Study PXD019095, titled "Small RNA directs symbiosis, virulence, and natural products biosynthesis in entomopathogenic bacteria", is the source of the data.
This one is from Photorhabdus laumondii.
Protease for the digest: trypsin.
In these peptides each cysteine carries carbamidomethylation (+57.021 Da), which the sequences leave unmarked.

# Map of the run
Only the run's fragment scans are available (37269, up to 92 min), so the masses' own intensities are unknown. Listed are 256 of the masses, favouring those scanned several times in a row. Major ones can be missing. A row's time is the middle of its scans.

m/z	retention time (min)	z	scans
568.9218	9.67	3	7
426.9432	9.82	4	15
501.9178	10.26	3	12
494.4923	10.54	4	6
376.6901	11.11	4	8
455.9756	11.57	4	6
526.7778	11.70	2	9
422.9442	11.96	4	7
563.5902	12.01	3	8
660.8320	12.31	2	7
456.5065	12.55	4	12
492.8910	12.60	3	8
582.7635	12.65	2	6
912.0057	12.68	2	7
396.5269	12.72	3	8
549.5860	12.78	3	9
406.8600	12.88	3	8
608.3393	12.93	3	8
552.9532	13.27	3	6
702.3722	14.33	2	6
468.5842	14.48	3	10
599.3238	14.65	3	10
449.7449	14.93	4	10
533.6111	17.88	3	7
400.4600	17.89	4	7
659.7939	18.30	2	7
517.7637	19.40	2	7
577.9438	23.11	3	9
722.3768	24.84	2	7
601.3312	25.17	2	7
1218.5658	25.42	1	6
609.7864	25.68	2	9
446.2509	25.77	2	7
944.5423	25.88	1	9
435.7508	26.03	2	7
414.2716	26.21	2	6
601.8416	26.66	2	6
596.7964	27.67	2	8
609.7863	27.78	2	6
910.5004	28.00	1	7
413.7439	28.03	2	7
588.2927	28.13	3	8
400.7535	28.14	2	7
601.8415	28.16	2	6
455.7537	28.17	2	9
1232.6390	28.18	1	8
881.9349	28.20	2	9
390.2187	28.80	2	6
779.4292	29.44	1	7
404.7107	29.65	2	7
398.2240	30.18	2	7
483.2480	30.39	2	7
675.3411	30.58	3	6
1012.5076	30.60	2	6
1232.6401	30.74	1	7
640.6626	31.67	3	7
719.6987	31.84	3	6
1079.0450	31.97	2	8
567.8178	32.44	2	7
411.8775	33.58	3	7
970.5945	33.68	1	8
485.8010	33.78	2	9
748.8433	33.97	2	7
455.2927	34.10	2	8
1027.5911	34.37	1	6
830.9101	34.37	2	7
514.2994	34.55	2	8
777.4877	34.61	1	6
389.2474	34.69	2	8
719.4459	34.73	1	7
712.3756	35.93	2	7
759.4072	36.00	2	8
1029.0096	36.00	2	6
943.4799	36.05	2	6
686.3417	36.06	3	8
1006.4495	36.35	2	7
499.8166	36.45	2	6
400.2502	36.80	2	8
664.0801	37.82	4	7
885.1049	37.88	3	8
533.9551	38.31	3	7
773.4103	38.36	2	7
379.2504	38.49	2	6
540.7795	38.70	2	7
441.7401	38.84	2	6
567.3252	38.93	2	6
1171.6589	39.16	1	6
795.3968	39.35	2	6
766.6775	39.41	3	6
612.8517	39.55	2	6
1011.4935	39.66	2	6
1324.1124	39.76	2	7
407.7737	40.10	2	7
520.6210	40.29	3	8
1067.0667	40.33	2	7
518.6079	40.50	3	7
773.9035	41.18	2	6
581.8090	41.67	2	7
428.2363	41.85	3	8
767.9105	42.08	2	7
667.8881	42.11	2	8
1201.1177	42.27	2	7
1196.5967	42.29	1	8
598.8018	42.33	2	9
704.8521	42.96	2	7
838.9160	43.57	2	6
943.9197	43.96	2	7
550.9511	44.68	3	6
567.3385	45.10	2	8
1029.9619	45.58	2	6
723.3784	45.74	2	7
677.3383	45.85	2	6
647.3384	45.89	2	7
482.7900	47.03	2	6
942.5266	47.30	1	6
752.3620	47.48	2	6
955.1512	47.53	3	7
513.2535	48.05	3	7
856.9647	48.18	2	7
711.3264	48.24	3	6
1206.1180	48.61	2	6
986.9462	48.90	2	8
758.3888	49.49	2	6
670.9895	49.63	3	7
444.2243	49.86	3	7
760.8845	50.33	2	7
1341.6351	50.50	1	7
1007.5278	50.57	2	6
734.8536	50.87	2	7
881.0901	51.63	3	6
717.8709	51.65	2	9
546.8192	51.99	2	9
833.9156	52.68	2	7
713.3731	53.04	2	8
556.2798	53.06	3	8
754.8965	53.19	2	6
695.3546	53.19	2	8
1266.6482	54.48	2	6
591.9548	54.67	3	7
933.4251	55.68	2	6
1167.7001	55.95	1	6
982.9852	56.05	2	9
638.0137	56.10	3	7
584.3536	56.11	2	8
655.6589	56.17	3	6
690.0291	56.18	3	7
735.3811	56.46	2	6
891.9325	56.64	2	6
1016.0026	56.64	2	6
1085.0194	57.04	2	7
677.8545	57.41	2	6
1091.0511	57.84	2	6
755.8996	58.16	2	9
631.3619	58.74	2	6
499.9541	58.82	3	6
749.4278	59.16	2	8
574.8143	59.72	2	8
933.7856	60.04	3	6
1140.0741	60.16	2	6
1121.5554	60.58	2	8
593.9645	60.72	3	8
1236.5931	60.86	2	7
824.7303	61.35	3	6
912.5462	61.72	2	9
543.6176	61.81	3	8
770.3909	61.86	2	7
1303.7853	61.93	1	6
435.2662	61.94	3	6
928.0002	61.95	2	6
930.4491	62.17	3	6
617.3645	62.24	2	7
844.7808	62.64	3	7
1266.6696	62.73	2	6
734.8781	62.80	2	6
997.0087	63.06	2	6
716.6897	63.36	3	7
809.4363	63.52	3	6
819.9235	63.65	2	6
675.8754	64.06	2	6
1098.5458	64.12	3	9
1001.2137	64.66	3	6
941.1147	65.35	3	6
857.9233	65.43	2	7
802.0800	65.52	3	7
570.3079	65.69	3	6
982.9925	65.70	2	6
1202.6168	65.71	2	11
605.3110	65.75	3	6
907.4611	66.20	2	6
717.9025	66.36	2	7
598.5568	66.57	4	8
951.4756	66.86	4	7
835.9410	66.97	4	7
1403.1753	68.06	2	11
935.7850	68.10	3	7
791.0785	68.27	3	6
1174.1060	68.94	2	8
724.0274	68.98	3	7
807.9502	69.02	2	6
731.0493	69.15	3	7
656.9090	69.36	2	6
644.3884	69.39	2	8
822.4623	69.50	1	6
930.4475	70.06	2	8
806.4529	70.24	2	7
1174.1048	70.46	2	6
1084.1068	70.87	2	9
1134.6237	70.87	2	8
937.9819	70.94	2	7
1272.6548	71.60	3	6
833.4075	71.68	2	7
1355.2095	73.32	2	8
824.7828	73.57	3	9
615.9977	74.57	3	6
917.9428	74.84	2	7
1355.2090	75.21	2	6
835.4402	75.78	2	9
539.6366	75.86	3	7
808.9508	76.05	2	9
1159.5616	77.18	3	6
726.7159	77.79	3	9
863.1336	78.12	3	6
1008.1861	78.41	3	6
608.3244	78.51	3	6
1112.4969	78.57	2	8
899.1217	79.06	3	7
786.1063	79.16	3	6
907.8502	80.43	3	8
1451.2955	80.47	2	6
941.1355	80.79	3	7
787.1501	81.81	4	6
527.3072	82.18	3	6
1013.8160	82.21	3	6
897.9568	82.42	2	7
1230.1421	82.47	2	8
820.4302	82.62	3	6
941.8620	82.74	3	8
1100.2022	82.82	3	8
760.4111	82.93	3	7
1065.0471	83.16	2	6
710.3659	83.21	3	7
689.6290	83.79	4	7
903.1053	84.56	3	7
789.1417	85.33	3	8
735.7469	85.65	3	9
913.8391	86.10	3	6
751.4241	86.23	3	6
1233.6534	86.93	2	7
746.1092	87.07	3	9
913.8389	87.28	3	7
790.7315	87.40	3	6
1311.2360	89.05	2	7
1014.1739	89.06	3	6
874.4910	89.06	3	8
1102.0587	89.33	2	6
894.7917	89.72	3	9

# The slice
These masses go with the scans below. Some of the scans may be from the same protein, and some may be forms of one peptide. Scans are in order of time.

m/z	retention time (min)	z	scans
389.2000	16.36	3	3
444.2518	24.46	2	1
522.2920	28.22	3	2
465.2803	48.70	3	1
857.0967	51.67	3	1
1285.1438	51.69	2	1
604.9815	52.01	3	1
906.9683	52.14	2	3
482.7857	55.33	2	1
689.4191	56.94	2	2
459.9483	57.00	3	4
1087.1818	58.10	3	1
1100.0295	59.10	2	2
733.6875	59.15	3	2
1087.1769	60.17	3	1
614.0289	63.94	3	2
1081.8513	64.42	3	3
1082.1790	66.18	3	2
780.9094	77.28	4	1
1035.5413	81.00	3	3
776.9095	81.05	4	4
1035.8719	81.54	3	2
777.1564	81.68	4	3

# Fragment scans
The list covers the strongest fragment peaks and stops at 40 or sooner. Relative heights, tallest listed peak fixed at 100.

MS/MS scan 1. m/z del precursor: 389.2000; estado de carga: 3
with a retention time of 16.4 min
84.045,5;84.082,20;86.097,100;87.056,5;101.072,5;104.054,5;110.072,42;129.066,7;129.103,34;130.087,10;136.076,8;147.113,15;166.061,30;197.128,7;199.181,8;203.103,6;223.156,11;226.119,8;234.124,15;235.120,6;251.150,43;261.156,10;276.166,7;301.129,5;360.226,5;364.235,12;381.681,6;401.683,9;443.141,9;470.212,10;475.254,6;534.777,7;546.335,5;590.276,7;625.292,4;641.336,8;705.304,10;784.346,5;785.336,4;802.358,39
Candidates, best first:
* LIHPN[Deamidated]DDVNK (0.98)
Labelled peaks:
Imm-K-NH3: 84.082
Imm-L/I: 86.097
Imm-N: 87.056
Imm-H: 110.072
y_1-H2O: 129.103
y_1-NH3: 130.087
y_1: 147.113
a_2: 199.181
internal IH-CO: 223.156
internal HP: 235.120
internal IH: 251.150
y_2: 261.156
y_3: 360.226
b_3: 364.235
y_7++: 401.683
internal PN[Deamidated]DD: 443.141
y_8++: 470.212
y_4: 475.254
y_5: 590.276
y_6: 705.304
y_7-H2O: 784.346
y_7-NH3: 785.336
y_7: 802.358

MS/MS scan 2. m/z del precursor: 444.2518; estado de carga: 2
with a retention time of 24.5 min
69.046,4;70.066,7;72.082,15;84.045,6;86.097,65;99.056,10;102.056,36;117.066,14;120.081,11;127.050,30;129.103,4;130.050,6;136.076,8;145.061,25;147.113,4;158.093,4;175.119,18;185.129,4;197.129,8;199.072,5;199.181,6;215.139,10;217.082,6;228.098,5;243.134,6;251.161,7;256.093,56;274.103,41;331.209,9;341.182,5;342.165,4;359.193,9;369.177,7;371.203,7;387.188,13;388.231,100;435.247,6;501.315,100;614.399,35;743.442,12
Candidates, best first:
* GSEILGGVR (0.99)
Labelled peaks:
Imm-V: 72.082
Imm-E-H2O: 84.045
Imm-L/I: 86.097
Imm-E: 102.056
a_2: 117.066
b_2-H2O: 127.050
b_2: 145.061
y_1-NH3: 158.093
y_1: 175.119
internal SE-H2O: 199.072
internal EI-CO: 215.139
internal SE: 217.082
internal EI: 243.134
y_5++: 251.161
b_3-H2O: 256.093
b_3: 274.103
y_3: 331.209
a_4: 359.193
b_4-H2O: 369.177
y_4-NH3: 371.203
b_4: 387.188
y_4: 388.231
precursor-H2O++: 435.247
y_5: 501.315
y_6: 614.399
y_7: 743.442

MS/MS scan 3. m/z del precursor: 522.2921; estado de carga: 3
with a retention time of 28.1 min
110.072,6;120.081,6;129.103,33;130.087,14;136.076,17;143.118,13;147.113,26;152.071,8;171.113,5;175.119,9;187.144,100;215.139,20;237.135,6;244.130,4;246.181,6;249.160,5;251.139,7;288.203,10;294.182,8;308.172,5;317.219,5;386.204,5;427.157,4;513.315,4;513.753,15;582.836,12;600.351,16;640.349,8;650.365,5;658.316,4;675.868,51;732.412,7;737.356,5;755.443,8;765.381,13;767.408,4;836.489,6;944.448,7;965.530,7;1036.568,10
Candidates, best first:
* TLADKAEAYKDIVK (0.99)
Labelled peaks:
y_1-H2O: 129.103
y_1-NH3: 130.087
Imm-Y: 136.076
y_1: 147.113
a_2: 187.144
b_2: 215.139
internal DK: 244.130
y_2: 246.181
internal ADKA: 386.204
y_10++: 582.836
y_11++: 640.349
y_12++: 675.868
y_13++: 732.412
y_7: 836.489
y_8: 965.530
y_9: 1036.568

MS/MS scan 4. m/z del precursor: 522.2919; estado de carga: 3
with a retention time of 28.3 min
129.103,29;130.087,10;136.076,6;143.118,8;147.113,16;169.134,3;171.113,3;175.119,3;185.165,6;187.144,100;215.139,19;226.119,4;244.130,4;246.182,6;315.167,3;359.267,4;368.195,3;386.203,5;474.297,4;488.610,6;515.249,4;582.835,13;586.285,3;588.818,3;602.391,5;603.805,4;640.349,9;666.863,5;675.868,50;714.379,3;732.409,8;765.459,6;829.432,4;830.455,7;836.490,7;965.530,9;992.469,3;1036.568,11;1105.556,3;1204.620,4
The same precursor as scan 3 and at about the same time. Shared peaks include scan 3's y_2, y_7, y_8, y_9, y_10++, y_11++, y_12++ and y_13++.
Candidates, best first:
* TLADKAEAYKDIVK (0.99)
Labelled peaks:
y_1-H2O: 129.103
y_1-NH3: 130.087
Imm-Y: 136.076
y_1: 147.113
a_2: 187.144
b_2: 215.139
internal DK: 244.130
y_2: 246.182
internal ADK: 315.167
y_3: 359.267
internal ADKA: 386.203
y_4: 474.297
y_13+++: 488.610
y_10++: 582.835
y_5: 602.391
b_11++: 603.805
y_11++: 640.349
y_12-H2O++: 666.863
y_12++: 675.868
y_13++: 732.409
y_6: 765.459
y_7: 836.490
y_8: 965.530
y_9: 1036.568

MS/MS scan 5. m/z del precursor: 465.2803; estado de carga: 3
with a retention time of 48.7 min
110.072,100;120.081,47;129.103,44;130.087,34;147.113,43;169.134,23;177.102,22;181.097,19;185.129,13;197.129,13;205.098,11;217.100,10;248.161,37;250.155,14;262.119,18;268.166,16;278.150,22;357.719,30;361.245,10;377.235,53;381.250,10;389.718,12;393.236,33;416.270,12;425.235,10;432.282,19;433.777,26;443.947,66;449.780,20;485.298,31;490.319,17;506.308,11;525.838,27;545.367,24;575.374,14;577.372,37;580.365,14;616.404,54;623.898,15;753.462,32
Candidates, best first:
* M[Oxidation]PVALIHALALTK (0.99)
Labelled peaks:
Imm-H: 110.072
y_1-H2O: 129.103
y_1-NH3: 130.087
y_1: 147.113
internal PV-CO: 169.134
b_2-CH4SO: 181.097
internal AL: 185.129
internal PV: 197.129
a_2: 217.100
y_2: 248.161
internal PVA: 268.166
y_3: 361.245
y_7++: 377.235
internal PVAL: 381.250
b_7++: 389.718
y_12+++: 416.270
b_8++: 425.235
y_4: 432.282
y_8++: 433.777
precursor-CH4SO+++: 443.947
y_9++: 490.319
y_10++: 525.838
y_5: 545.367
y_11++: 575.374
b_6-CH4SO: 577.372
y_6: 616.404
y_12++: 623.898
y_7: 753.462

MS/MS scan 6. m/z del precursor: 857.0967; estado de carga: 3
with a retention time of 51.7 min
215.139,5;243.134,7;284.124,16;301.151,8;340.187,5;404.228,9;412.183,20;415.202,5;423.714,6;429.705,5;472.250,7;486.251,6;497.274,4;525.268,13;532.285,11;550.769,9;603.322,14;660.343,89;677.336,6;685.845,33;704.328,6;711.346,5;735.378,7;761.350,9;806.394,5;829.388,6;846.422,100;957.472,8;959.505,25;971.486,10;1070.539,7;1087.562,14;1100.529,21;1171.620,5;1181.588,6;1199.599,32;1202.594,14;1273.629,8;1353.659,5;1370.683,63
Candidates, best first:
* IEKDSMGPIEVPADQLWGAQTQR (0.99)
Labelled peaks:
a_2: 215.139
b_2: 243.134
internal PAD: 284.124
internal AQT: 301.151
internal PIE: 340.187
y_3: 404.228
internal PADQ: 412.183
y_7-NH3++: 415.202
y_7++: 423.714
b_8++: 429.705
b_4: 486.251
internal PADQL: 525.268
y_4: 532.285
b_10++: 550.769
y_5: 603.322
y_6: 660.343
y_12-NH3++: 677.336
y_12++: 685.845
b_6: 704.328
internal PADQLW: 711.346
y_13++: 735.378
b_7: 761.350
y_7-NH3: 829.388
y_7: 846.422
y_8: 959.505
b_9: 971.486
y_9-NH3: 1070.539
y_9: 1087.562
b_10: 1100.529
b_11-H2O: 1181.588
b_11: 1199.599
y_10: 1202.594
y_11: 1273.629
y_12-NH3: 1353.659
y_12: 1370.683

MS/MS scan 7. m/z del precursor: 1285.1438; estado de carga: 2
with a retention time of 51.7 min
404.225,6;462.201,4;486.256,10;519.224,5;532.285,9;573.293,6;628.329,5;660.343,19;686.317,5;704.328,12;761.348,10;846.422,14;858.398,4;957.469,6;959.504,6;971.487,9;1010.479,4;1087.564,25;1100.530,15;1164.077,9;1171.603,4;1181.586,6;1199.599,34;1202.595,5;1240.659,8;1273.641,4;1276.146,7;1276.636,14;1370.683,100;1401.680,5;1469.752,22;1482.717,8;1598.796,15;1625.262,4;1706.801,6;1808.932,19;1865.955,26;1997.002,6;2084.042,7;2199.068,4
The same neutral mass as scan 6, in a different charge state and at about the same time. Recurring here: scan 6's y_4, y_6, y_7, y_8, y_9, y_10, y_11 and y_12.
Candidates, best first:
* IEKDSMGPIEVPADQLWGAQTQR (0.99)
Labelled peaks:
y_3: 404.225
internal KDSM: 462.201
b_4: 486.256
y_4: 532.285
b_5: 573.293
y_6: 660.343
b_6-H2O: 686.317
b_6: 704.328
b_7: 761.348
y_7: 846.422
b_8: 858.398
y_8: 959.504
b_9: 971.487
y_9: 1087.564
b_10: 1100.530
y_21++: 1164.077
a_11: 1171.603
b_11-H2O: 1181.586
b_11: 1199.599
y_10: 1202.595
y_11: 1273.641
precursor-H2O++: 1276.146
precursor-NH3++: 1276.636
y_12: 1370.683
y_13: 1469.752
b_14: 1482.717
y_14: 1598.796
y_16: 1808.932
y_17: 1865.955
y_18: 1997.002
y_19: 2084.042
y_20: 2199.068

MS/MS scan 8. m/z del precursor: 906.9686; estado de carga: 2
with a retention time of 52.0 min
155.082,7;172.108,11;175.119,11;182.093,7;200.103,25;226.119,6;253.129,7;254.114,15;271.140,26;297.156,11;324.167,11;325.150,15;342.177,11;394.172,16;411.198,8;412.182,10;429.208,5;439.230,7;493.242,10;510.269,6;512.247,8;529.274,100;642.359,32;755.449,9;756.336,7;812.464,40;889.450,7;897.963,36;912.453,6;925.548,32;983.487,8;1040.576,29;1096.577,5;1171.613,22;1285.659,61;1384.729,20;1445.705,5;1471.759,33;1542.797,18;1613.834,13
Candidates, best first:
* QAAASVNMDLGLLPQER (0.99)
Labelled peaks:
a_2: 172.108
y_1: 175.119
b_2-H2O: 182.093
b_2: 200.103
internal PQ: 226.119
b_3-H2O: 253.129
b_3-NH3: 254.114
b_3: 271.140
b_4-H2O: 324.167
b_4-NH3: 325.150
b_4: 342.177
b_5-H2O: 411.198
b_5-NH3: 412.182
b_5: 429.208
b_6-H2O: 510.269
y_4-NH3: 512.247
y_4: 529.274
y_5: 642.359
y_6: 755.449
b_8-NH3: 756.336
y_7: 812.464
precursor-H2O++: 897.963
y_8: 925.548
y_9: 1040.576
y_11: 1285.659
y_12: 1384.729
y_13: 1471.759
y_14: 1542.797
y_15: 1613.834

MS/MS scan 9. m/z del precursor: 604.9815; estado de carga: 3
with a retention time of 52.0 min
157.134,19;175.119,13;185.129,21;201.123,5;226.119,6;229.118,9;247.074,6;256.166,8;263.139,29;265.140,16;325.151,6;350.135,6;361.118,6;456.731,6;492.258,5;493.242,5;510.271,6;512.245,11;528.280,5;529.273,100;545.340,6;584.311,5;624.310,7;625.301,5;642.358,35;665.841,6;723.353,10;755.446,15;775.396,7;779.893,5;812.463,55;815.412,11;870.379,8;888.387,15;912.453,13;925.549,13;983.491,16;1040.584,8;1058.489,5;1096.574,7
The same neutral mass as scan 8, at another charge and at about the same time. Shared peaks include scan 8's y_1, y_4, y_5, y_6, y_7, y_8 and y_9.
Candidates, best first:
* QAAASVNMDLGLLPQER (0.99)
Labelled peaks:
y_1: 175.119
internal DL-CO: 201.123
internal PQ: 226.119
internal DL: 229.118
internal MD: 247.074
y_4++: 265.140
b_4-NH3: 325.151
internal NMD: 361.118
b_6-H2O: 510.271
y_4-NH3: 512.245
b_6: 528.280
y_4: 529.273
b_7-H2O: 624.310
b_7-NH3: 625.301
y_5: 642.358
y_6: 755.446
y_7: 812.463
b_9-H2O: 870.379
b_9: 888.387
y_8: 925.549
y_9: 1040.584
b_11: 1058.489

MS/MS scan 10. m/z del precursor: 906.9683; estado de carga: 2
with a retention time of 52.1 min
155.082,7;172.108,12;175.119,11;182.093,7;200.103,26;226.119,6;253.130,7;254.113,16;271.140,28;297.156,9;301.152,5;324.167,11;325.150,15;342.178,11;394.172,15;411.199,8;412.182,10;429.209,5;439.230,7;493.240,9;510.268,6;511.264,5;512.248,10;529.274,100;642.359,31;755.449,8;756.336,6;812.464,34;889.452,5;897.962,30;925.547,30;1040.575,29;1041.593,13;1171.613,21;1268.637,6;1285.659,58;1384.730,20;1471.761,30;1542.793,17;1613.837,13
Same precursor as scan 8 and at about the same time. The peaks in common include that scan's y_7, y_8, y_9, y_11, y_12, y_13, y_14 and y_15.
Candidates, best first:
* QAAASVNMDLGLLPQER (0.99)
Labelled peaks:
a_2: 172.108
y_1: 175.119
b_2-H2O: 182.093
b_2: 200.103
internal PQ: 226.119
b_3-H2O: 253.130
b_3-NH3: 254.113
b_3: 271.140
internal SVN: 301.152
b_4-H2O: 324.167
b_4-NH3: 325.150
b_4: 342.178
b_5-H2O: 411.199
b_5-NH3: 412.182
b_5: 429.209
b_6-H2O: 510.268
y_4-H2O: 511.264
y_4-NH3: 512.248
y_4: 529.274
y_5: 642.359
y_6: 755.449
b_8-NH3: 756.336
y_7: 812.464
precursor-H2O++: 897.962
y_8: 925.547
y_9: 1040.575
y_9 iso1: 1041.593
y_11-NH3: 1268.637
y_11: 1285.659
y_12: 1384.730
y_13: 1471.761
y_14: 1542.793
y_15: 1613.837

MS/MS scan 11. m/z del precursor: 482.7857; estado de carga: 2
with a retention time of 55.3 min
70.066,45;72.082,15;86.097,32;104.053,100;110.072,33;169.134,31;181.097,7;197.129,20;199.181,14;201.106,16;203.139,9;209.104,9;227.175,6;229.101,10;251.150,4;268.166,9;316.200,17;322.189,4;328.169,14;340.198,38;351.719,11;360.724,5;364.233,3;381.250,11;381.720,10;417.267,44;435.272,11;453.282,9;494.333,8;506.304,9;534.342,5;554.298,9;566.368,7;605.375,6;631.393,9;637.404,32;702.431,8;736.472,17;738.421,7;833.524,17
Candidates, best first:
* MPVALIHAL (0.99)
Labelled peaks:
Imm-P: 70.066
Imm-V: 72.082
Imm-L/I: 86.097
Imm-M: 104.053
Imm-H: 110.072
internal PV-CO: 169.134
internal PV: 197.129
internal LI-CO: 199.181
a_2: 201.106
y_2: 203.139
internal HA: 209.104
internal LI: 227.175
b_2: 229.101
internal IH: 251.150
internal PVA: 268.166
y_3-H2O: 322.189
b_3: 328.169
y_3: 340.198
internal LIH: 364.233
internal PVAL: 381.250
b_7++: 381.720
y_8++: 417.267
y_4-H2O: 435.272
y_4: 453.282
internal PVALI: 494.333
y_5: 566.368
internal PVALIH: 631.393
y_6: 637.404
y_7: 736.472
y_8: 833.524

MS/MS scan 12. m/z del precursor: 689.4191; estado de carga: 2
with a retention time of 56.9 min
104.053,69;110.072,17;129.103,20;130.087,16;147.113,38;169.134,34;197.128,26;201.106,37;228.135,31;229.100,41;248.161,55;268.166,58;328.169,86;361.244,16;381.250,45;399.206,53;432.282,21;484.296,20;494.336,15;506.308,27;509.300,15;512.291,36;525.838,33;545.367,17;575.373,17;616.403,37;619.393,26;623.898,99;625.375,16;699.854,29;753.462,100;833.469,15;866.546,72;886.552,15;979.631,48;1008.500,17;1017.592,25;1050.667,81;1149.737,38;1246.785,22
Compared with scan 5, this peptide measures about 16.00 Da lighter. Shared peaks include that scan's y_3, y_4, y_5, y_6, y_7, y_10++, y_11++ and y_12++.
Candidates, best first:
* MPVALIHALALTK (0.99)
Labelled peaks:
Imm-M: 104.053
Imm-H: 110.072
y_1-H2O: 129.103
y_1-NH3: 130.087
y_1: 147.113
internal PV-CO: 169.134
internal PV: 197.128
a_2: 201.106
b_2: 229.100
y_2: 248.161
internal PVA: 268.166
b_3: 328.169
y_3: 361.244
internal PVAL: 381.250
b_4: 399.206
y_4: 432.282
a_5: 484.296
internal PVALI: 494.336
b_10++: 509.300
b_5: 512.291
y_10++: 525.838
y_5: 545.367
y_11++: 575.373
y_6: 616.403
y_12++: 623.898
b_6: 625.375
y_7: 753.462
b_8: 833.469
y_8: 866.546
y_9: 979.631
b_10: 1017.592
y_10: 1050.667
y_11: 1149.737
y_12: 1246.785

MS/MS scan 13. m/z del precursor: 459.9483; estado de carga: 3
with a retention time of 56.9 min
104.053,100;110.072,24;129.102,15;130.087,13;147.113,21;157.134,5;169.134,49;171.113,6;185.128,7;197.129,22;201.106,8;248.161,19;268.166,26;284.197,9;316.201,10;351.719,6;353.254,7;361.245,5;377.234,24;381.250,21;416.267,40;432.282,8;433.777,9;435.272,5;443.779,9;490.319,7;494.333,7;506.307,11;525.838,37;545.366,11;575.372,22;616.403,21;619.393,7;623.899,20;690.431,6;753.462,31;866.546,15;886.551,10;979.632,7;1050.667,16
Same neutral mass as scan 12, at another charge and at about the same time. The peaks in common include that scan's y_6, y_7, y_8, y_9, y_10, y_10++, y_11++ and y_12++.
Candidates, best first:
* MPVALIHALALTK (0.99)
Labelled peaks:
Imm-M: 104.053
Imm-H: 110.072
y_1-H2O: 129.102
y_1-NH3: 130.087
y_1: 147.113
internal AL-CO: 157.134
internal PV-CO: 169.134
internal VA: 171.113
internal AL: 185.128
internal PV: 197.129
a_2: 201.106
y_2: 248.161
internal PVA: 268.166
internal VAL: 284.197
y_3: 361.245
y_7++: 377.234
internal PVAL: 381.250
y_12+++: 416.267
y_4: 432.282
y_8++: 433.777
internal ALIH: 435.272
y_9++: 490.319
internal PVALI: 494.333
y_10++: 525.838
y_5: 545.366
y_11++: 575.372
y_6: 616.403
y_12++: 623.899
y_7: 753.462
y_8: 866.546
y_9: 979.632
y_10: 1050.667

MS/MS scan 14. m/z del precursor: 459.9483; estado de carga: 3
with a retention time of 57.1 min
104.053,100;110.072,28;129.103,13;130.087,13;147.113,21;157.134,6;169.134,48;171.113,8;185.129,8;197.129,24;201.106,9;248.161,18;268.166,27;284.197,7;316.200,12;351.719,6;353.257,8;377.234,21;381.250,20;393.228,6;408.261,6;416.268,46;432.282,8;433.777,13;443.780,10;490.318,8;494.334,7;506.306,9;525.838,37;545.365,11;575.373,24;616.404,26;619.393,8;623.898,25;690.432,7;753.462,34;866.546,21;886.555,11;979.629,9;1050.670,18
The same precursor as scan 13 and at about the same time. Shared peaks include that scan's y_8++, y_9, y_9++, y_10, y_10++, y_11++, y_12++ and y_12+++.
Candidates, best first:
* MPVALIHALALTK (0.99)
Labelled peaks:
Imm-M: 104.053
Imm-H: 110.072
y_1-H2O: 129.103
y_1-NH3: 130.087
y_1: 147.113
internal AL-CO: 157.134
internal PV-CO: 169.134
internal VA: 171.113
internal AL: 185.129
internal PV: 197.129
a_2: 201.106
y_2: 248.161
internal PVA: 268.166
internal VAL: 284.197
y_7++: 377.234
internal PVAL: 381.250
internal HALA: 393.228
y_12+++: 416.268
y_4: 432.282
y_8++: 433.777
y_9++: 490.318
internal PVALI: 494.334
y_10++: 525.838
y_5: 545.365
y_11++: 575.373
y_6: 616.404
y_12++: 623.898
y_7: 753.462
y_8: 866.546
y_9: 979.629
y_10: 1050.670

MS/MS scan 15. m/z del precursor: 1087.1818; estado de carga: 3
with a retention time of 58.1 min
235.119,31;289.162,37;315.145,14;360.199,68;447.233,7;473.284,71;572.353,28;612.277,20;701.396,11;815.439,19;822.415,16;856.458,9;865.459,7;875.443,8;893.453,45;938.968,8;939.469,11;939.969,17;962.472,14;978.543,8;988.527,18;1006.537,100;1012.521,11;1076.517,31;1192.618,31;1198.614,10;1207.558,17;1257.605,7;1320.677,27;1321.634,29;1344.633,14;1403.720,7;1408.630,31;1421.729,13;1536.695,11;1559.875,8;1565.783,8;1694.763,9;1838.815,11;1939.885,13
Candidates, best first:
* HPTEFPLAIWQTGSGTQSNMNM[Oxidation]NEVLANR (0.99)
Labelled peaks:
b_2: 235.119
y_2: 289.162
internal WQ: 315.145
y_3: 360.199
b_8++: 447.233
y_4: 473.284
y_5: 572.353
b_5: 612.277
y_6: 701.396
y_7: 815.439
b_7: 822.415
a_8: 865.459
b_8-H2O: 875.443
b_8: 893.453
y_8: 962.472
a_9: 978.543
b_9-H2O: 988.527
b_9: 1006.537
y_9-CH4SO: 1012.521
y_9: 1076.517
b_10: 1192.618
y_10: 1207.558
y_11-CH4SO: 1257.605
b_11: 1320.677
y_12-CH4SO: 1344.633
b_12-H2O: 1403.720
y_12: 1408.630
b_12: 1421.729
y_13: 1536.695
b_14: 1565.783
y_15: 1694.763
y_17: 1838.815

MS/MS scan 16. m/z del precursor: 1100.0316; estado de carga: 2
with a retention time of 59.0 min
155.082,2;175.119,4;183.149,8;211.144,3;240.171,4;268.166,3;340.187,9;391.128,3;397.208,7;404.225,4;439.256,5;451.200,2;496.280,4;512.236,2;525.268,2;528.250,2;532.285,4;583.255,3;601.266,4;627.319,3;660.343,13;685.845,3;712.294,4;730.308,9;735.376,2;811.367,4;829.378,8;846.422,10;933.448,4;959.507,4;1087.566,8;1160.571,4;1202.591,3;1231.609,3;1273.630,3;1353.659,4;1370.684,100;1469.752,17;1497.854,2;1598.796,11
Compared with scan 6, this peptide measures about 370.22 Da lighter. Recurring here: that scan's y_7, y_8, y_9, y_10, y_11, y_12, y_12++ and y_13++. Shifted by that mass: that scan's b_7 to 391.128 (b_4 here), b_9 to 601.266 (b_6 here), b_10 to 730.308 (b_7 here), b_11 to 829.378 (b_8 here).
Candidates, best first:
* DSMGPIEVPADQLWGAQTQR (0.99)
Labelled peaks:
internal GP: 155.082
y_1: 175.119
internal PI-CO: 183.149
internal PI: 211.144
internal GPI: 268.166
internal PIE: 340.187
b_4: 391.128
internal GPIE: 397.208
y_3: 404.225
internal PIEV: 439.256
internal PADQL: 525.268
y_4: 532.285
b_6-H2O: 583.255
b_6: 601.266
y_6: 660.343
y_12++: 685.845
b_7-H2O: 712.294
b_7: 730.308
y_13++: 735.376
b_8-H2O: 811.367
b_8: 829.378
y_7: 846.422
y_8: 959.507
y_9: 1087.566
y_10: 1202.591
y_11: 1273.630
y_12: 1370.684
y_13: 1469.752
y_14: 1598.796

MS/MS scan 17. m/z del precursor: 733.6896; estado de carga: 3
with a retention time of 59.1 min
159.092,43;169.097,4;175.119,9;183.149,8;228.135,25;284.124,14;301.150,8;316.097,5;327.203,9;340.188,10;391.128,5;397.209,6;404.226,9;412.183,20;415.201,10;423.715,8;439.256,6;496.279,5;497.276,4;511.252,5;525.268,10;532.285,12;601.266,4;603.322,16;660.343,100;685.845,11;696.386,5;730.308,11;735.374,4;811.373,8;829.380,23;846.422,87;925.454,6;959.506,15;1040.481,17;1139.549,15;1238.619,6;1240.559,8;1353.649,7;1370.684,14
The same neutral mass as scan 16, in a different charge state and at about the same time. Shared peaks include scan 16's y_3, y_4, y_6, y_7, y_8, y_12, y_12++ and y_13++.
Candidates, best first:
* DSMGPIEVPADQLWGAQTQR (0.99)
Labelled peaks:
Imm-W: 159.092
internal PA: 169.097
y_1: 175.119
internal PAD: 284.124
internal AQT: 301.150
b_3-H2O: 316.097
internal PIE: 340.188
b_4: 391.128
internal GPIE: 397.209
y_3: 404.226
internal PADQ: 412.183
y_7-NH3++: 415.201
y_7++: 423.715
internal PIEV: 439.256
internal PADQL: 525.268
y_4: 532.285
b_6: 601.266
y_5: 603.322
y_6: 660.343
y_12++: 685.845
b_7: 730.308
y_13++: 735.374
b_8-H2O: 811.373
b_8: 829.380
y_7: 846.422
y_8: 959.506
b_12: 1240.559
b_13: 1353.649
y_12: 1370.684

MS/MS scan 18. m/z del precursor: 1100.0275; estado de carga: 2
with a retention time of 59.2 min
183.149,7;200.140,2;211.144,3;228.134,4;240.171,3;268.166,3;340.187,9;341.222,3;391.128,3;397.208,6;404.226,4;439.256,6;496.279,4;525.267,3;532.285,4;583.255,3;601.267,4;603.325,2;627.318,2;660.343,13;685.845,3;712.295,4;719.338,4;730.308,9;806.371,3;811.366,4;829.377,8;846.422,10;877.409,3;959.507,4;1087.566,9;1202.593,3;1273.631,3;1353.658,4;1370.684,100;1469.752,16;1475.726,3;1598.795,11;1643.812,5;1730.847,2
The same neutral mass as scan 17, at another charge and at about the same time. Shared peaks include scan 17's y_3, y_4, y_5, y_6, y_7, y_8, y_12 and y_12++.
Candidates, best first:
* DSMGPIEVPADQLWGAQTQR (0.99)
Labelled peaks:
internal PI-CO: 183.149
internal PI: 211.144
internal GPI: 268.166
internal PIE: 340.187
b_4: 391.128
internal GPIE: 397.208
y_3: 404.226
internal PIEV: 439.256
internal PADQL: 525.267
y_4: 532.285
b_6-H2O: 583.255
b_6: 601.267
y_5: 603.325
y_6: 660.343
y_12++: 685.845
b_7-H2O: 712.295
b_7: 730.308
b_8-H2O: 811.366
b_8: 829.377
y_7: 846.422
y_8: 959.507
y_9: 1087.566
y_10: 1202.593
y_11: 1273.631
y_12: 1370.684
y_13: 1469.752
y_14: 1598.795
Further peaks fit a co-eluting peptide: NLLQSPAPLSMAVASPEMASGK (2+, m/z 1100.07): b_2 228.134, b_3 341.222, y_7 719.338, y_8 806.371, y_9 877.409, y_15 1475.726, y_17 1643.812, y_18 1730.847

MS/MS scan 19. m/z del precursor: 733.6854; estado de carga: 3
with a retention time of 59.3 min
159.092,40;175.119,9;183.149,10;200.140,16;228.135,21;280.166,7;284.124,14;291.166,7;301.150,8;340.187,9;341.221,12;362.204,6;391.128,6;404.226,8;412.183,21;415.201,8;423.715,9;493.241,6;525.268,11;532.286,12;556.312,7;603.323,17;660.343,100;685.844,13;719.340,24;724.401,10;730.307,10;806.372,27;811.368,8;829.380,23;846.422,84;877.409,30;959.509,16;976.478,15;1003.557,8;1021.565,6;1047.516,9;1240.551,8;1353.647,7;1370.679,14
Same neutral mass as scan 18, at another charge and at about the same time. Recurring here: that scan's y_3, y_4, y_5, y_6, y_7, y_8, y_12 and y_12++.
Candidates, best first:
* DSMGPIEVPADQLWGAQTQR (0.90)
Labelled peaks:
Imm-W: 159.092
y_1: 175.119
internal PAD: 284.124
internal AQT: 301.150
internal PIE: 340.187
b_4: 391.128
y_3: 404.226
internal PADQ: 412.183
y_7-NH3++: 415.201
y_7++: 423.715
internal PADQL: 525.268
y_4: 532.286
y_5: 603.323
y_6: 660.343
y_12++: 685.844
b_7: 730.307
b_8-H2O: 811.368
b_8: 829.380
y_7: 846.422
y_8: 959.509
b_12: 1240.551
b_13: 1353.647
y_12: 1370.679

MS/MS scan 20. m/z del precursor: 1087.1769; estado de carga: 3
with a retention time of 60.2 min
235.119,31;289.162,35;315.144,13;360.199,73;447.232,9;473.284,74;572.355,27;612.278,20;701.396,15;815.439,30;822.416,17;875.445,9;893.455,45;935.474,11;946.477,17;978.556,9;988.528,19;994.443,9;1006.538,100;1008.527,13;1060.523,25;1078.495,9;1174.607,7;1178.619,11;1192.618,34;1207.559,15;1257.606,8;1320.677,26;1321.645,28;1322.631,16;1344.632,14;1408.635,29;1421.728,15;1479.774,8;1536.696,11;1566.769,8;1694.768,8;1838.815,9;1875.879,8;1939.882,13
Same precursor as scan 15, but 2 min later. A modification may sit on another residue here, which would move the fragments between the two sites. Recurring here: that scan's y_5, y_6, y_7, y_10, y_12, y_13, y_15 and y_17.
Candidates, best first:
* HPTEFPLAIWQTGSGTQSNM[Oxidation]NMNEVLANR (0.99)
Labelled peaks:
b_2: 235.119
y_2: 289.162
internal WQ: 315.144
y_3: 360.199
b_8++: 447.232
y_4: 473.284
y_5: 572.355
b_5: 612.278
y_6: 701.396
y_7: 815.439
b_7: 822.416
b_8-H2O: 875.445
b_8: 893.455
y_8: 946.477
a_9: 978.556
b_9-H2O: 988.528
b_9: 1006.538
y_9: 1060.523
b_10-H2O: 1174.607
b_10: 1192.618
y_10: 1207.559
y_11-CH4SO: 1257.606
b_11: 1320.677
y_12-CH4SO: 1344.632
y_12: 1408.635
b_12: 1421.728
y_13: 1536.696
y_15: 1694.768
y_17: 1838.815
y_18-CH4SO: 1875.879

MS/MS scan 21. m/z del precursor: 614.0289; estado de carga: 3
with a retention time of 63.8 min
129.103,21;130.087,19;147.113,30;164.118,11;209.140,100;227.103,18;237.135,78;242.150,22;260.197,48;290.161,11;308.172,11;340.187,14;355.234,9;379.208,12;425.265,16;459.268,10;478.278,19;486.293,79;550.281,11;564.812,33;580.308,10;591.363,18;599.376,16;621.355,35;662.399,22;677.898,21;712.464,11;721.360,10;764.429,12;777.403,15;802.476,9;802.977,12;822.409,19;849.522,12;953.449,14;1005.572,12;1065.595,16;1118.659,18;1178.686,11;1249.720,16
Candidates, best first:
* HVAAVIALSEHLIPELK (0.99)
Labelled peaks:
y_1-H2O: 129.103
y_1-NH3: 130.087
y_1: 147.113
a_2: 209.140
internal PE: 227.103
b_2: 237.135
internal VAA: 242.150
y_2: 260.197
b_3-H2O: 290.161
b_3: 308.172
internal IPE: 340.187
internal AAVI: 355.234
b_4: 379.208
y_7++: 425.265
b_5: 478.278
y_4: 486.293
b_11++: 564.812
b_6: 591.363
y_5: 599.376
b_12++: 621.355
b_7: 662.399
b_13++: 677.898
y_6: 712.464
y_15++: 802.476
y_15++ iso1: 802.977
y_7: 849.522
y_9: 1065.595
y_10: 1178.686
y_11: 1249.720

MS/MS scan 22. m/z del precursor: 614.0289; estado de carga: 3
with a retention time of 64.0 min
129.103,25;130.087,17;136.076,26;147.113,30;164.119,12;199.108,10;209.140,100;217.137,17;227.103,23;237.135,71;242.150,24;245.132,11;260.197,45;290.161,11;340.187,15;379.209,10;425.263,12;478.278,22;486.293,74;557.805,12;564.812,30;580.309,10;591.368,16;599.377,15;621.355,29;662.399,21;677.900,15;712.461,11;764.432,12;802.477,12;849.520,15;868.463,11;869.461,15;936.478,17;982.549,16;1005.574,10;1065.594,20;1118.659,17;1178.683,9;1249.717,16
Same precursor as scan 21 and at about the same time. Recurring here: scan 21's y_5, y_6, y_7, y_7++, y_9, y_10, y_11 and y_15++.
Candidates, best first:
* HVAAVIALSEHLIPELK (0.99)
Labelled peaks:
y_1-H2O: 129.103
y_1-NH3: 130.087
y_1: 147.113
internal PE-CO: 199.108
a_2: 209.140
internal PE: 227.103
b_2: 237.135
internal VAA: 242.150
y_2: 260.197
b_3-H2O: 290.161
internal IPE: 340.187
b_4: 379.209
y_7++: 425.263
b_5: 478.278
y_4: 486.293
b_11++: 564.812
b_6: 591.368
y_5: 599.377
b_12++: 621.355
b_7: 662.399
b_13++: 677.900
y_6: 712.461
y_15++: 802.477
y_7: 849.520
y_9: 1065.594
y_10: 1178.683
y_11: 1249.717

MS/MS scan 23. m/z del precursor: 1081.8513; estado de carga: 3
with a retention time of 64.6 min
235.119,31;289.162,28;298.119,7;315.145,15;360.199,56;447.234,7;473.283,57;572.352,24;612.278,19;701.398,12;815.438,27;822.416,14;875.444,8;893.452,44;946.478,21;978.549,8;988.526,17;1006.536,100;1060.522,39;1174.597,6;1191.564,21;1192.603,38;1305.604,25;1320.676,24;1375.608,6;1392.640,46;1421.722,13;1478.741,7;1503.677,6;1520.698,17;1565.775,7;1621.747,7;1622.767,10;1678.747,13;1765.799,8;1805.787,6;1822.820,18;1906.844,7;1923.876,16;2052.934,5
Relative to scan 20, the neutral mass is about 15.98 Da lighter. Shared peaks include that scan's y_2, y_3, y_4, y_5, y_6, y_7, y_8 and y_9. Shifted by that mass: scan 20's y_10 to 1191.564, y_12 to 1392.640, y_13 to 1520.698, y_17 to 1822.820.
Candidates, best first:
* HPTEFPLAIWQTGSGTQSNMNMNEVLANR (0.99)
Labelled peaks:
b_2: 235.119
y_2: 289.162
internal WQ: 315.145
y_3: 360.199
b_8++: 447.234
y_4: 473.283
y_5: 572.352
b_5: 612.278
y_6: 701.398
y_7: 815.438
b_7: 822.416
b_8-H2O: 875.444
b_8: 893.452
y_8: 946.478
a_9: 978.549
b_9-H2O: 988.526
b_9: 1006.536
y_9: 1060.522
b_10-H2O: 1174.597
y_10: 1191.564
y_11: 1305.604
b_11: 1320.676
y_12-NH3: 1375.608
y_12: 1392.640
b_12: 1421.722
b_13: 1478.741
y_13-NH3: 1503.677
y_13: 1520.698
b_14: 1565.775
y_14: 1621.747
y_14 iso1: 1622.767
y_16: 1765.799
y_17-NH3: 1805.787
y_17: 1822.820
y_18-NH3: 1906.844
y_18: 1923.876

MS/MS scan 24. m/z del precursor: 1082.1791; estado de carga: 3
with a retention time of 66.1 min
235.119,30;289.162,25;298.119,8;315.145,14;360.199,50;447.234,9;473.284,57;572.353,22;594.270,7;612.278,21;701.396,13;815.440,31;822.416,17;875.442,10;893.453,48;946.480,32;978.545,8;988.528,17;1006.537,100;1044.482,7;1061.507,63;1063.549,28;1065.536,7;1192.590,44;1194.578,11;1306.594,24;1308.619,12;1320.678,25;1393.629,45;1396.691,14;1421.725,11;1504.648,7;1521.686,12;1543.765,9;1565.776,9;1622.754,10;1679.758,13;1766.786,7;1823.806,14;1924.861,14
Relative to scan 23, this peptide measures about 0.98 Da heavier. The peaks in common include that scan's b_14, y_2, y_3, y_4, y_5, y_6, y_7 and y_8. Shifted by that mass: that scan's y_9 to 1061.507, y_11 to 1306.594, y_12 to 1393.629, y_13 to 1521.686, y_16 to 1766.786.
Candidates, best first:
* HPTEFPLAIWQTGSGTQSNMN[Deamidated]MNEVLANR (0.98)
Labelled peaks:
b_2: 235.119
y_2: 289.162
internal WQ: 315.145
y_3: 360.199
b_8++: 447.234
y_4: 473.284
y_5: 572.353
b_5-H2O: 594.270
b_5: 612.278
y_6: 701.396
y_7: 815.440
b_7: 822.416
b_8-H2O: 875.442
b_8: 893.453
y_8: 946.480
a_9: 978.545
b_9-H2O: 988.528
b_9: 1006.537
y_9-NH3: 1044.482
y_9: 1061.507
y_11: 1306.594
y_24-NH3++: 1308.619
b_11: 1320.678
y_12: 1393.629
b_12: 1421.725
y_13-NH3: 1504.648
y_13: 1521.686
b_14: 1565.776
precursor++: 1622.754
y_15: 1679.758
y_16: 1766.786
y_17: 1823.806
y_18: 1924.861

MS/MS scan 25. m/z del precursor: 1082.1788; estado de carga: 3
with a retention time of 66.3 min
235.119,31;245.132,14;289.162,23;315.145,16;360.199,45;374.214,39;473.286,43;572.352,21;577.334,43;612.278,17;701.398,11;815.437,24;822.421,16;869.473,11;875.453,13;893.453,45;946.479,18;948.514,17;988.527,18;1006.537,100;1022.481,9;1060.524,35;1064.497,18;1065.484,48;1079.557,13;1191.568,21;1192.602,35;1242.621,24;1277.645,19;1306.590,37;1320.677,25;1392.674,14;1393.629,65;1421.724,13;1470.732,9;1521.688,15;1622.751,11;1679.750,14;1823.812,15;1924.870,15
Same precursor as scan 24 and at about the same time. A modification may sit on another residue here, which would move the fragments between the two sites. The peaks in common include that scan's y_7, y_8, y_11, y_12, y_13, y_15, y_17 and y_18.
Candidates, best first:
* HPTEFPLAIWQTGSGTQSN[Deamidated]MNMNEVLANR (0.98)
Labelled peaks:
b_2: 235.119
internal FP: 245.132
y_2: 289.162
internal WQ: 315.145
y_3: 360.199
y_4: 473.286
y_5: 572.352
b_5: 612.278
y_6: 701.398
y_7: 815.437
b_7: 822.421
b_8-H2O: 875.453
b_8: 893.453
y_8: 946.479
b_9-H2O: 988.527
b_9: 1006.537
y_9: 1060.524
y_10: 1191.568
y_11: 1306.590
b_11: 1320.677
y_12: 1393.629
b_12: 1421.724
y_13: 1521.688
precursor++: 1622.751
y_15: 1679.750
y_17: 1823.812
y_18: 1924.870

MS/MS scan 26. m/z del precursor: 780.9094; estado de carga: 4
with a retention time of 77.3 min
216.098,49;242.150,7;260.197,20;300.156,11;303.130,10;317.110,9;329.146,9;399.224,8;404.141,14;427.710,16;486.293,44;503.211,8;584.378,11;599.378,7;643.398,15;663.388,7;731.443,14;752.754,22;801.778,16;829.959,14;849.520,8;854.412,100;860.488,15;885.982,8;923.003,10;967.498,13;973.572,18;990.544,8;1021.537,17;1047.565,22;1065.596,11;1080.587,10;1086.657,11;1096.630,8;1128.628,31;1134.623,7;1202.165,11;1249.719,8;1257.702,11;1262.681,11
Relative to scan 21, the neutral mass is about 1280.54 Da heavier. Recurring here: scan 21's y_2, y_4, y_5, y_7, y_9 and y_11.
Candidates, best first:
* SQSSNDVFPTAM[Oxidation]HVAAVIALSEHLIPELK (0.90)
Labelled peaks:
b_2: 216.098
internal VAA: 242.150
y_2: 260.197
b_3: 303.130
internal SND: 317.110
internal NDV: 329.146
internal SSND: 404.141
y_4: 486.293
y_5: 599.378
y_13++: 731.443
y_21+++: 752.754
y_22+++: 801.778
y_7: 849.520
y_9: 1065.596
y_21-CH4SO++: 1096.630
y_21++: 1128.628
y_22++: 1202.165
y_11: 1249.719

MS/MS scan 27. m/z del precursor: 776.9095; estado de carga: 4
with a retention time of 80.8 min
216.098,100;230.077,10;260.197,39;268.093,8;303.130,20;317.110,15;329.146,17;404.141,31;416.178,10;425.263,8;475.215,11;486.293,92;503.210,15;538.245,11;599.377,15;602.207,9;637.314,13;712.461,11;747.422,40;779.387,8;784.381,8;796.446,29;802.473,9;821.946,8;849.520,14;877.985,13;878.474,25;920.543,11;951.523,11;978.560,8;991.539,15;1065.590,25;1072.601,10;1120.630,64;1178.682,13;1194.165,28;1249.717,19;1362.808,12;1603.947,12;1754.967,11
Relative to scan 26, the neutral mass is about 16.00 Da lighter. Recurring here: that scan's b_2, b_3, y_2, y_4, y_5, y_7, y_9 and y_11. Shifted by that mass, divided by the ion's charge: scan 26's y_21++ to 1120.630, y_21+++ to 747.422, y_22++ to 1194.165, y_22+++ to 796.446.
Candidates, best first:
* SQSSNDVFPTAMHVAAVIALSEHLIPELK (0.99)
Labelled peaks:
b_2: 216.098
internal ND: 230.077
y_2: 260.197
b_3: 303.130
internal SND: 317.110
internal NDV: 329.146
internal SSND: 404.141
internal SNDV: 416.178
y_7++: 425.263
y_4: 486.293
internal PTAMH: 538.245
y_5: 599.377
b_6-NH3: 602.207
internal PTAMHV: 637.314
y_6: 712.461
y_21+++: 747.422
y_22+++: 796.446
y_15++: 802.473
y_7: 849.520
y_17++: 920.543
y_8: 978.560
y_9: 1065.590
y_21++: 1120.630
y_10: 1178.682
y_22++: 1194.165
y_11: 1249.717
y_12: 1362.808
y_15: 1603.947

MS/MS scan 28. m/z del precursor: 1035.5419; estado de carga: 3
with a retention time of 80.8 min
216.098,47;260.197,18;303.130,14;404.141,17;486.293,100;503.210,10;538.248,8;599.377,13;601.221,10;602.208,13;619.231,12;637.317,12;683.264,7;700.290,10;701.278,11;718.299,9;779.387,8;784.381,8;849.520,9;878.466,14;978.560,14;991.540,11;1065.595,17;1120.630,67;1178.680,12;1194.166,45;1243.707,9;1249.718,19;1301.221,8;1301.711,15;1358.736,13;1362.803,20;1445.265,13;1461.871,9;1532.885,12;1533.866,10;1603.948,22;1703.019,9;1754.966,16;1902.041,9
The same neutral mass as scan 27, at another charge and at about the same time. Recurring here: that scan's y_8, y_9, y_10, y_11, y_12, y_15, y_21++ and y_22++.
Candidates, best first:
* SQSSNDVFPTAMHVAAVIALSEHLIPELK (0.99)
Labelled peaks:
b_2: 216.098
y_2: 260.197
b_3: 303.130
internal SSND: 404.141
y_4: 486.293
internal PTAMH: 538.248
y_5: 599.377
b_6-H2O: 601.221
b_6-NH3: 602.208
b_6: 619.231
internal PTAMHV: 637.317
b_7-H2O: 700.290
b_7-NH3: 701.278
b_7: 718.299
y_7: 849.520
y_8: 978.560
y_9: 1065.595
y_21++: 1120.630
y_10: 1178.680
y_22++: 1194.166
y_23++: 1243.707
y_11: 1249.718
y_24++: 1301.221
y_24++ iso1: 1301.711
y_12: 1362.803
y_27++: 1445.265
y_13: 1461.871
y_15: 1603.948
y_16: 1703.019

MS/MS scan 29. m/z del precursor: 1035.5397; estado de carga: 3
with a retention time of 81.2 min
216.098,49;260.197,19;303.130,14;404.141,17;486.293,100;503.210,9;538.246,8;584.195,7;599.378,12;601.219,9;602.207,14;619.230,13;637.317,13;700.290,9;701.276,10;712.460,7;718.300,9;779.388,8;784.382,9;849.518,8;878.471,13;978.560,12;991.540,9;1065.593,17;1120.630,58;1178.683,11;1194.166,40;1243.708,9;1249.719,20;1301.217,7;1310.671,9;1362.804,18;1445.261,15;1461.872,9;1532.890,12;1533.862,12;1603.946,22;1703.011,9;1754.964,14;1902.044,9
Same precursor as scan 28 and at about the same time. Recurring here: scan 28's y_13, y_15, y_16, y_21++, y_22++, y_23++, y_24++ and y_27++.
Candidates, best first:
* SQSSNDVFPTAMHVAAVIALSEHLIPELK (0.99)
Labelled peaks:
b_2: 216.098
y_2: 260.197
b_3: 303.130
internal SSND: 404.141
y_4: 486.293
internal PTAMH: 538.246
y_5: 599.378
b_6-H2O: 601.219
b_6-NH3: 602.207
b_6: 619.230
internal PTAMHV: 637.317
b_7-H2O: 700.290
b_7-NH3: 701.276
y_6: 712.460
b_7: 718.300
y_7: 849.518
y_8: 978.560
y_9: 1065.593
y_21++: 1120.630
y_10: 1178.683
y_22++: 1194.166
y_23++: 1243.708
y_11: 1249.719
y_24++: 1301.217
y_12: 1362.804
y_27++: 1445.261
y_13: 1461.872
y_14: 1532.890
y_15: 1603.946
y_16: 1703.011

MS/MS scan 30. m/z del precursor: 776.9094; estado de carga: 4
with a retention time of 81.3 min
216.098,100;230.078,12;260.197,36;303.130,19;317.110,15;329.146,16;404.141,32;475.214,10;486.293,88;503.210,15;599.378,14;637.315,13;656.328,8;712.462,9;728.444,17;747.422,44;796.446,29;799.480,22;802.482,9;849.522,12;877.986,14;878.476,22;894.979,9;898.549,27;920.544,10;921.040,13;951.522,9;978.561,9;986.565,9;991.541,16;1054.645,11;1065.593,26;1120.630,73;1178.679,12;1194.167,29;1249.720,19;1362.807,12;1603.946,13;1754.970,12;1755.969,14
Same precursor as scan 27. Shared peaks include scan 27's y_12, y_15, y_15++, y_17++, y_21++, y_21+++, y_22++ and y_22+++.
Candidates, best first:
* SQSSNDVFPTAMHVAAVIALSEHLIPELK (0.99)
Labelled peaks:
b_2: 216.098
internal ND: 230.078
y_2: 260.197
b_3: 303.130
internal SND: 317.110
internal NDV: 329.146
internal SSND: 404.141
y_4: 486.293
y_5: 599.378
internal PTAMHV: 637.315
y_6: 712.462
y_21+++: 747.422
y_22+++: 796.446
y_15++: 802.482
y_7: 849.522
y_17++: 920.544
y_17++ iso1: 921.040
y_8: 978.561
y_9: 1065.593
y_21++: 1120.630
y_10: 1178.679
y_22++: 1194.167
y_11: 1249.720
y_12: 1362.807
y_15: 1603.946

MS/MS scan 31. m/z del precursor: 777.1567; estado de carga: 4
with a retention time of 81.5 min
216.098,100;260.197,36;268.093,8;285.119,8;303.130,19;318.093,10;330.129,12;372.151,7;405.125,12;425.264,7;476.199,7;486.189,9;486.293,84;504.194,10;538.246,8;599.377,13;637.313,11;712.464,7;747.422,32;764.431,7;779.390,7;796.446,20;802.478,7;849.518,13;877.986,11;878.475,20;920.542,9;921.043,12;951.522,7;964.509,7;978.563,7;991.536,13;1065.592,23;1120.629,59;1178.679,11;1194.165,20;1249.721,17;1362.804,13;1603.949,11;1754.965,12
Candidates, best first:
* SQSSNDVFPTAMHVAAVIALSEHLIPELK as its M+1 isotope (0.75)
* SQSSN[Deamidated]DVFPTAMHVAAVIALSEHLIPELK (0.10)
Either deamidation, or the instrument picked a heavier isotope.
Labelled peaks (first sequence):
b_2: 216.098
y_2: 260.197
b_3-H2O: 285.119
b_3: 303.130
b_4-H2O: 372.151
y_7++: 425.264
y_4: 486.293
internal PTAMH: 538.246
y_5: 599.377
internal PTAMHV: 637.313
y_6: 712.464
y_21+++: 747.422
y_22+++: 796.446
y_15++: 802.478
y_7: 849.518
y_17++: 920.542
y_17++ iso1: 921.043
y_8: 978.563
y_9: 1065.592
y_21++: 1120.629
y_10: 1178.679
y_22++: 1194.165
y_11: 1249.721
y_12: 1362.804
y_15: 1603.949

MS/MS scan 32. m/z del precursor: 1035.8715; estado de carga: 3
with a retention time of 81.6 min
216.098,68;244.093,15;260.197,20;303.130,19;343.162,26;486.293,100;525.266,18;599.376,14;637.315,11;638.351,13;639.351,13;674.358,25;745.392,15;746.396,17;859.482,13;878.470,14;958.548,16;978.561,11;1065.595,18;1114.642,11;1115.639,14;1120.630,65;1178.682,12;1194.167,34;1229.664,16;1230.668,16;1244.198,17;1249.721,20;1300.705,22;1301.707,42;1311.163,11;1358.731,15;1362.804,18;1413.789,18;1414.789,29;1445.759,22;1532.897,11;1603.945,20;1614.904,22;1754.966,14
Relative to scan 27, the neutral mass is about 0.98 Da heavier. Shared peaks include scan 27's y_8, y_9, y_10, y_11, y_12, y_15, y_21++ and y_22++.
Candidates, best first:
* SQSSN[Deamidated]DVFPTAMHVAAVIALSEHLIPELK (0.95)
Labelled peaks:
b_2: 216.098
y_2: 260.197
b_3: 303.130
y_4: 486.293
y_5: 599.376
internal PTAMHV: 637.315
y_8: 978.561
y_9: 1065.595
y_21++: 1120.630
y_10: 1178.682
y_22++: 1194.167
y_11: 1249.721
y_25++: 1358.731
y_12: 1362.804
y_27++: 1445.759
y_14: 1532.897
y_15: 1603.945

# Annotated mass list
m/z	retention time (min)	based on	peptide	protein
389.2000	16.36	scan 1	LIHPN[Deamidated]DDVNK	fumC
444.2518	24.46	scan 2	GSEILGGVR	fumC
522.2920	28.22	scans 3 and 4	TLADKAEAYKDIVK	fumC
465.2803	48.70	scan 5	M[Oxidation]PVALIHALALTK	fumC
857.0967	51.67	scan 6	IEKDSMGPIEVPADQLWGAQTQR	fumC
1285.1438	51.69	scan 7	IEKDSMGPIEVPADQLWGAQTQR	fumC
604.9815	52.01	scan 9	QAAASVNMDLGLLPQER	fumC
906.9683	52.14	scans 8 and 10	QAAASVNMDLGLLPQER	fumC
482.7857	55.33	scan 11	MPVALIHAL	fumC
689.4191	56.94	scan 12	MPVALIHALALTK	fumC
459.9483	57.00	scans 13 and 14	MPVALIHALALTK	fumC
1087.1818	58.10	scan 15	HPTEFPLAIWQTGSGTQSNMNM[Oxidation]NEVLANR	fumC
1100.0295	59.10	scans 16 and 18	DSMGPIEVPADQLWGAQTQR	fumC
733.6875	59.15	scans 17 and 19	DSMGPIEVPADQLWGAQTQR	fumC
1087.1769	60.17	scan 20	HPTEFPLAIWQTGSGTQSNM[Oxidation]NMNEVLANR	fumC
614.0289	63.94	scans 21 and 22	HVAAVIALSEHLIPELK	fumC
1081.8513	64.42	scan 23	HPTEFPLAIWQTGSGTQSNMNMNEVLANR	fumC
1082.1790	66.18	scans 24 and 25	HPTEFPLAIWQTGSGTQSN[Deamidated]MNMNEVLANR	fumC
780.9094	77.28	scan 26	SQSSNDVFPTAM[Oxidation]HVAAVIALSEHLIPELK	fumC
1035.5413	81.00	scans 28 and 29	SQSSNDVFPTAMHVAAVIALSEHLIPELK	fumC
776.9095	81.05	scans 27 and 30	SQSSNDVFPTAMHVAAVIALSEHLIPELK	fumC
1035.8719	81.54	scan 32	SQSSN[Deamidated]DVFPTAMHVAAVIALSEHLIPELK	fumC
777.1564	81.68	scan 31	SQSSNDVFPTAMHVAAVIALSEHLIPELK as its M+1 isotope (uncertain)	fumC

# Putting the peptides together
- Scans 1, 2, 3, 4, 5, 6, 7, 8, 9, 10, 11, 12, 13, 14, 15, 16, 17, 18, 19, 20, 21, 22, 23, 24, 25, 26, 27, 28, 29, 30, 31 and 32: 11 peptides of Fumarate hydratase class II (fumC, Q7N4H8). These scans cover residues 6-28, 40-69, 85-122, 127-165 and 170-183 of its 464 residues.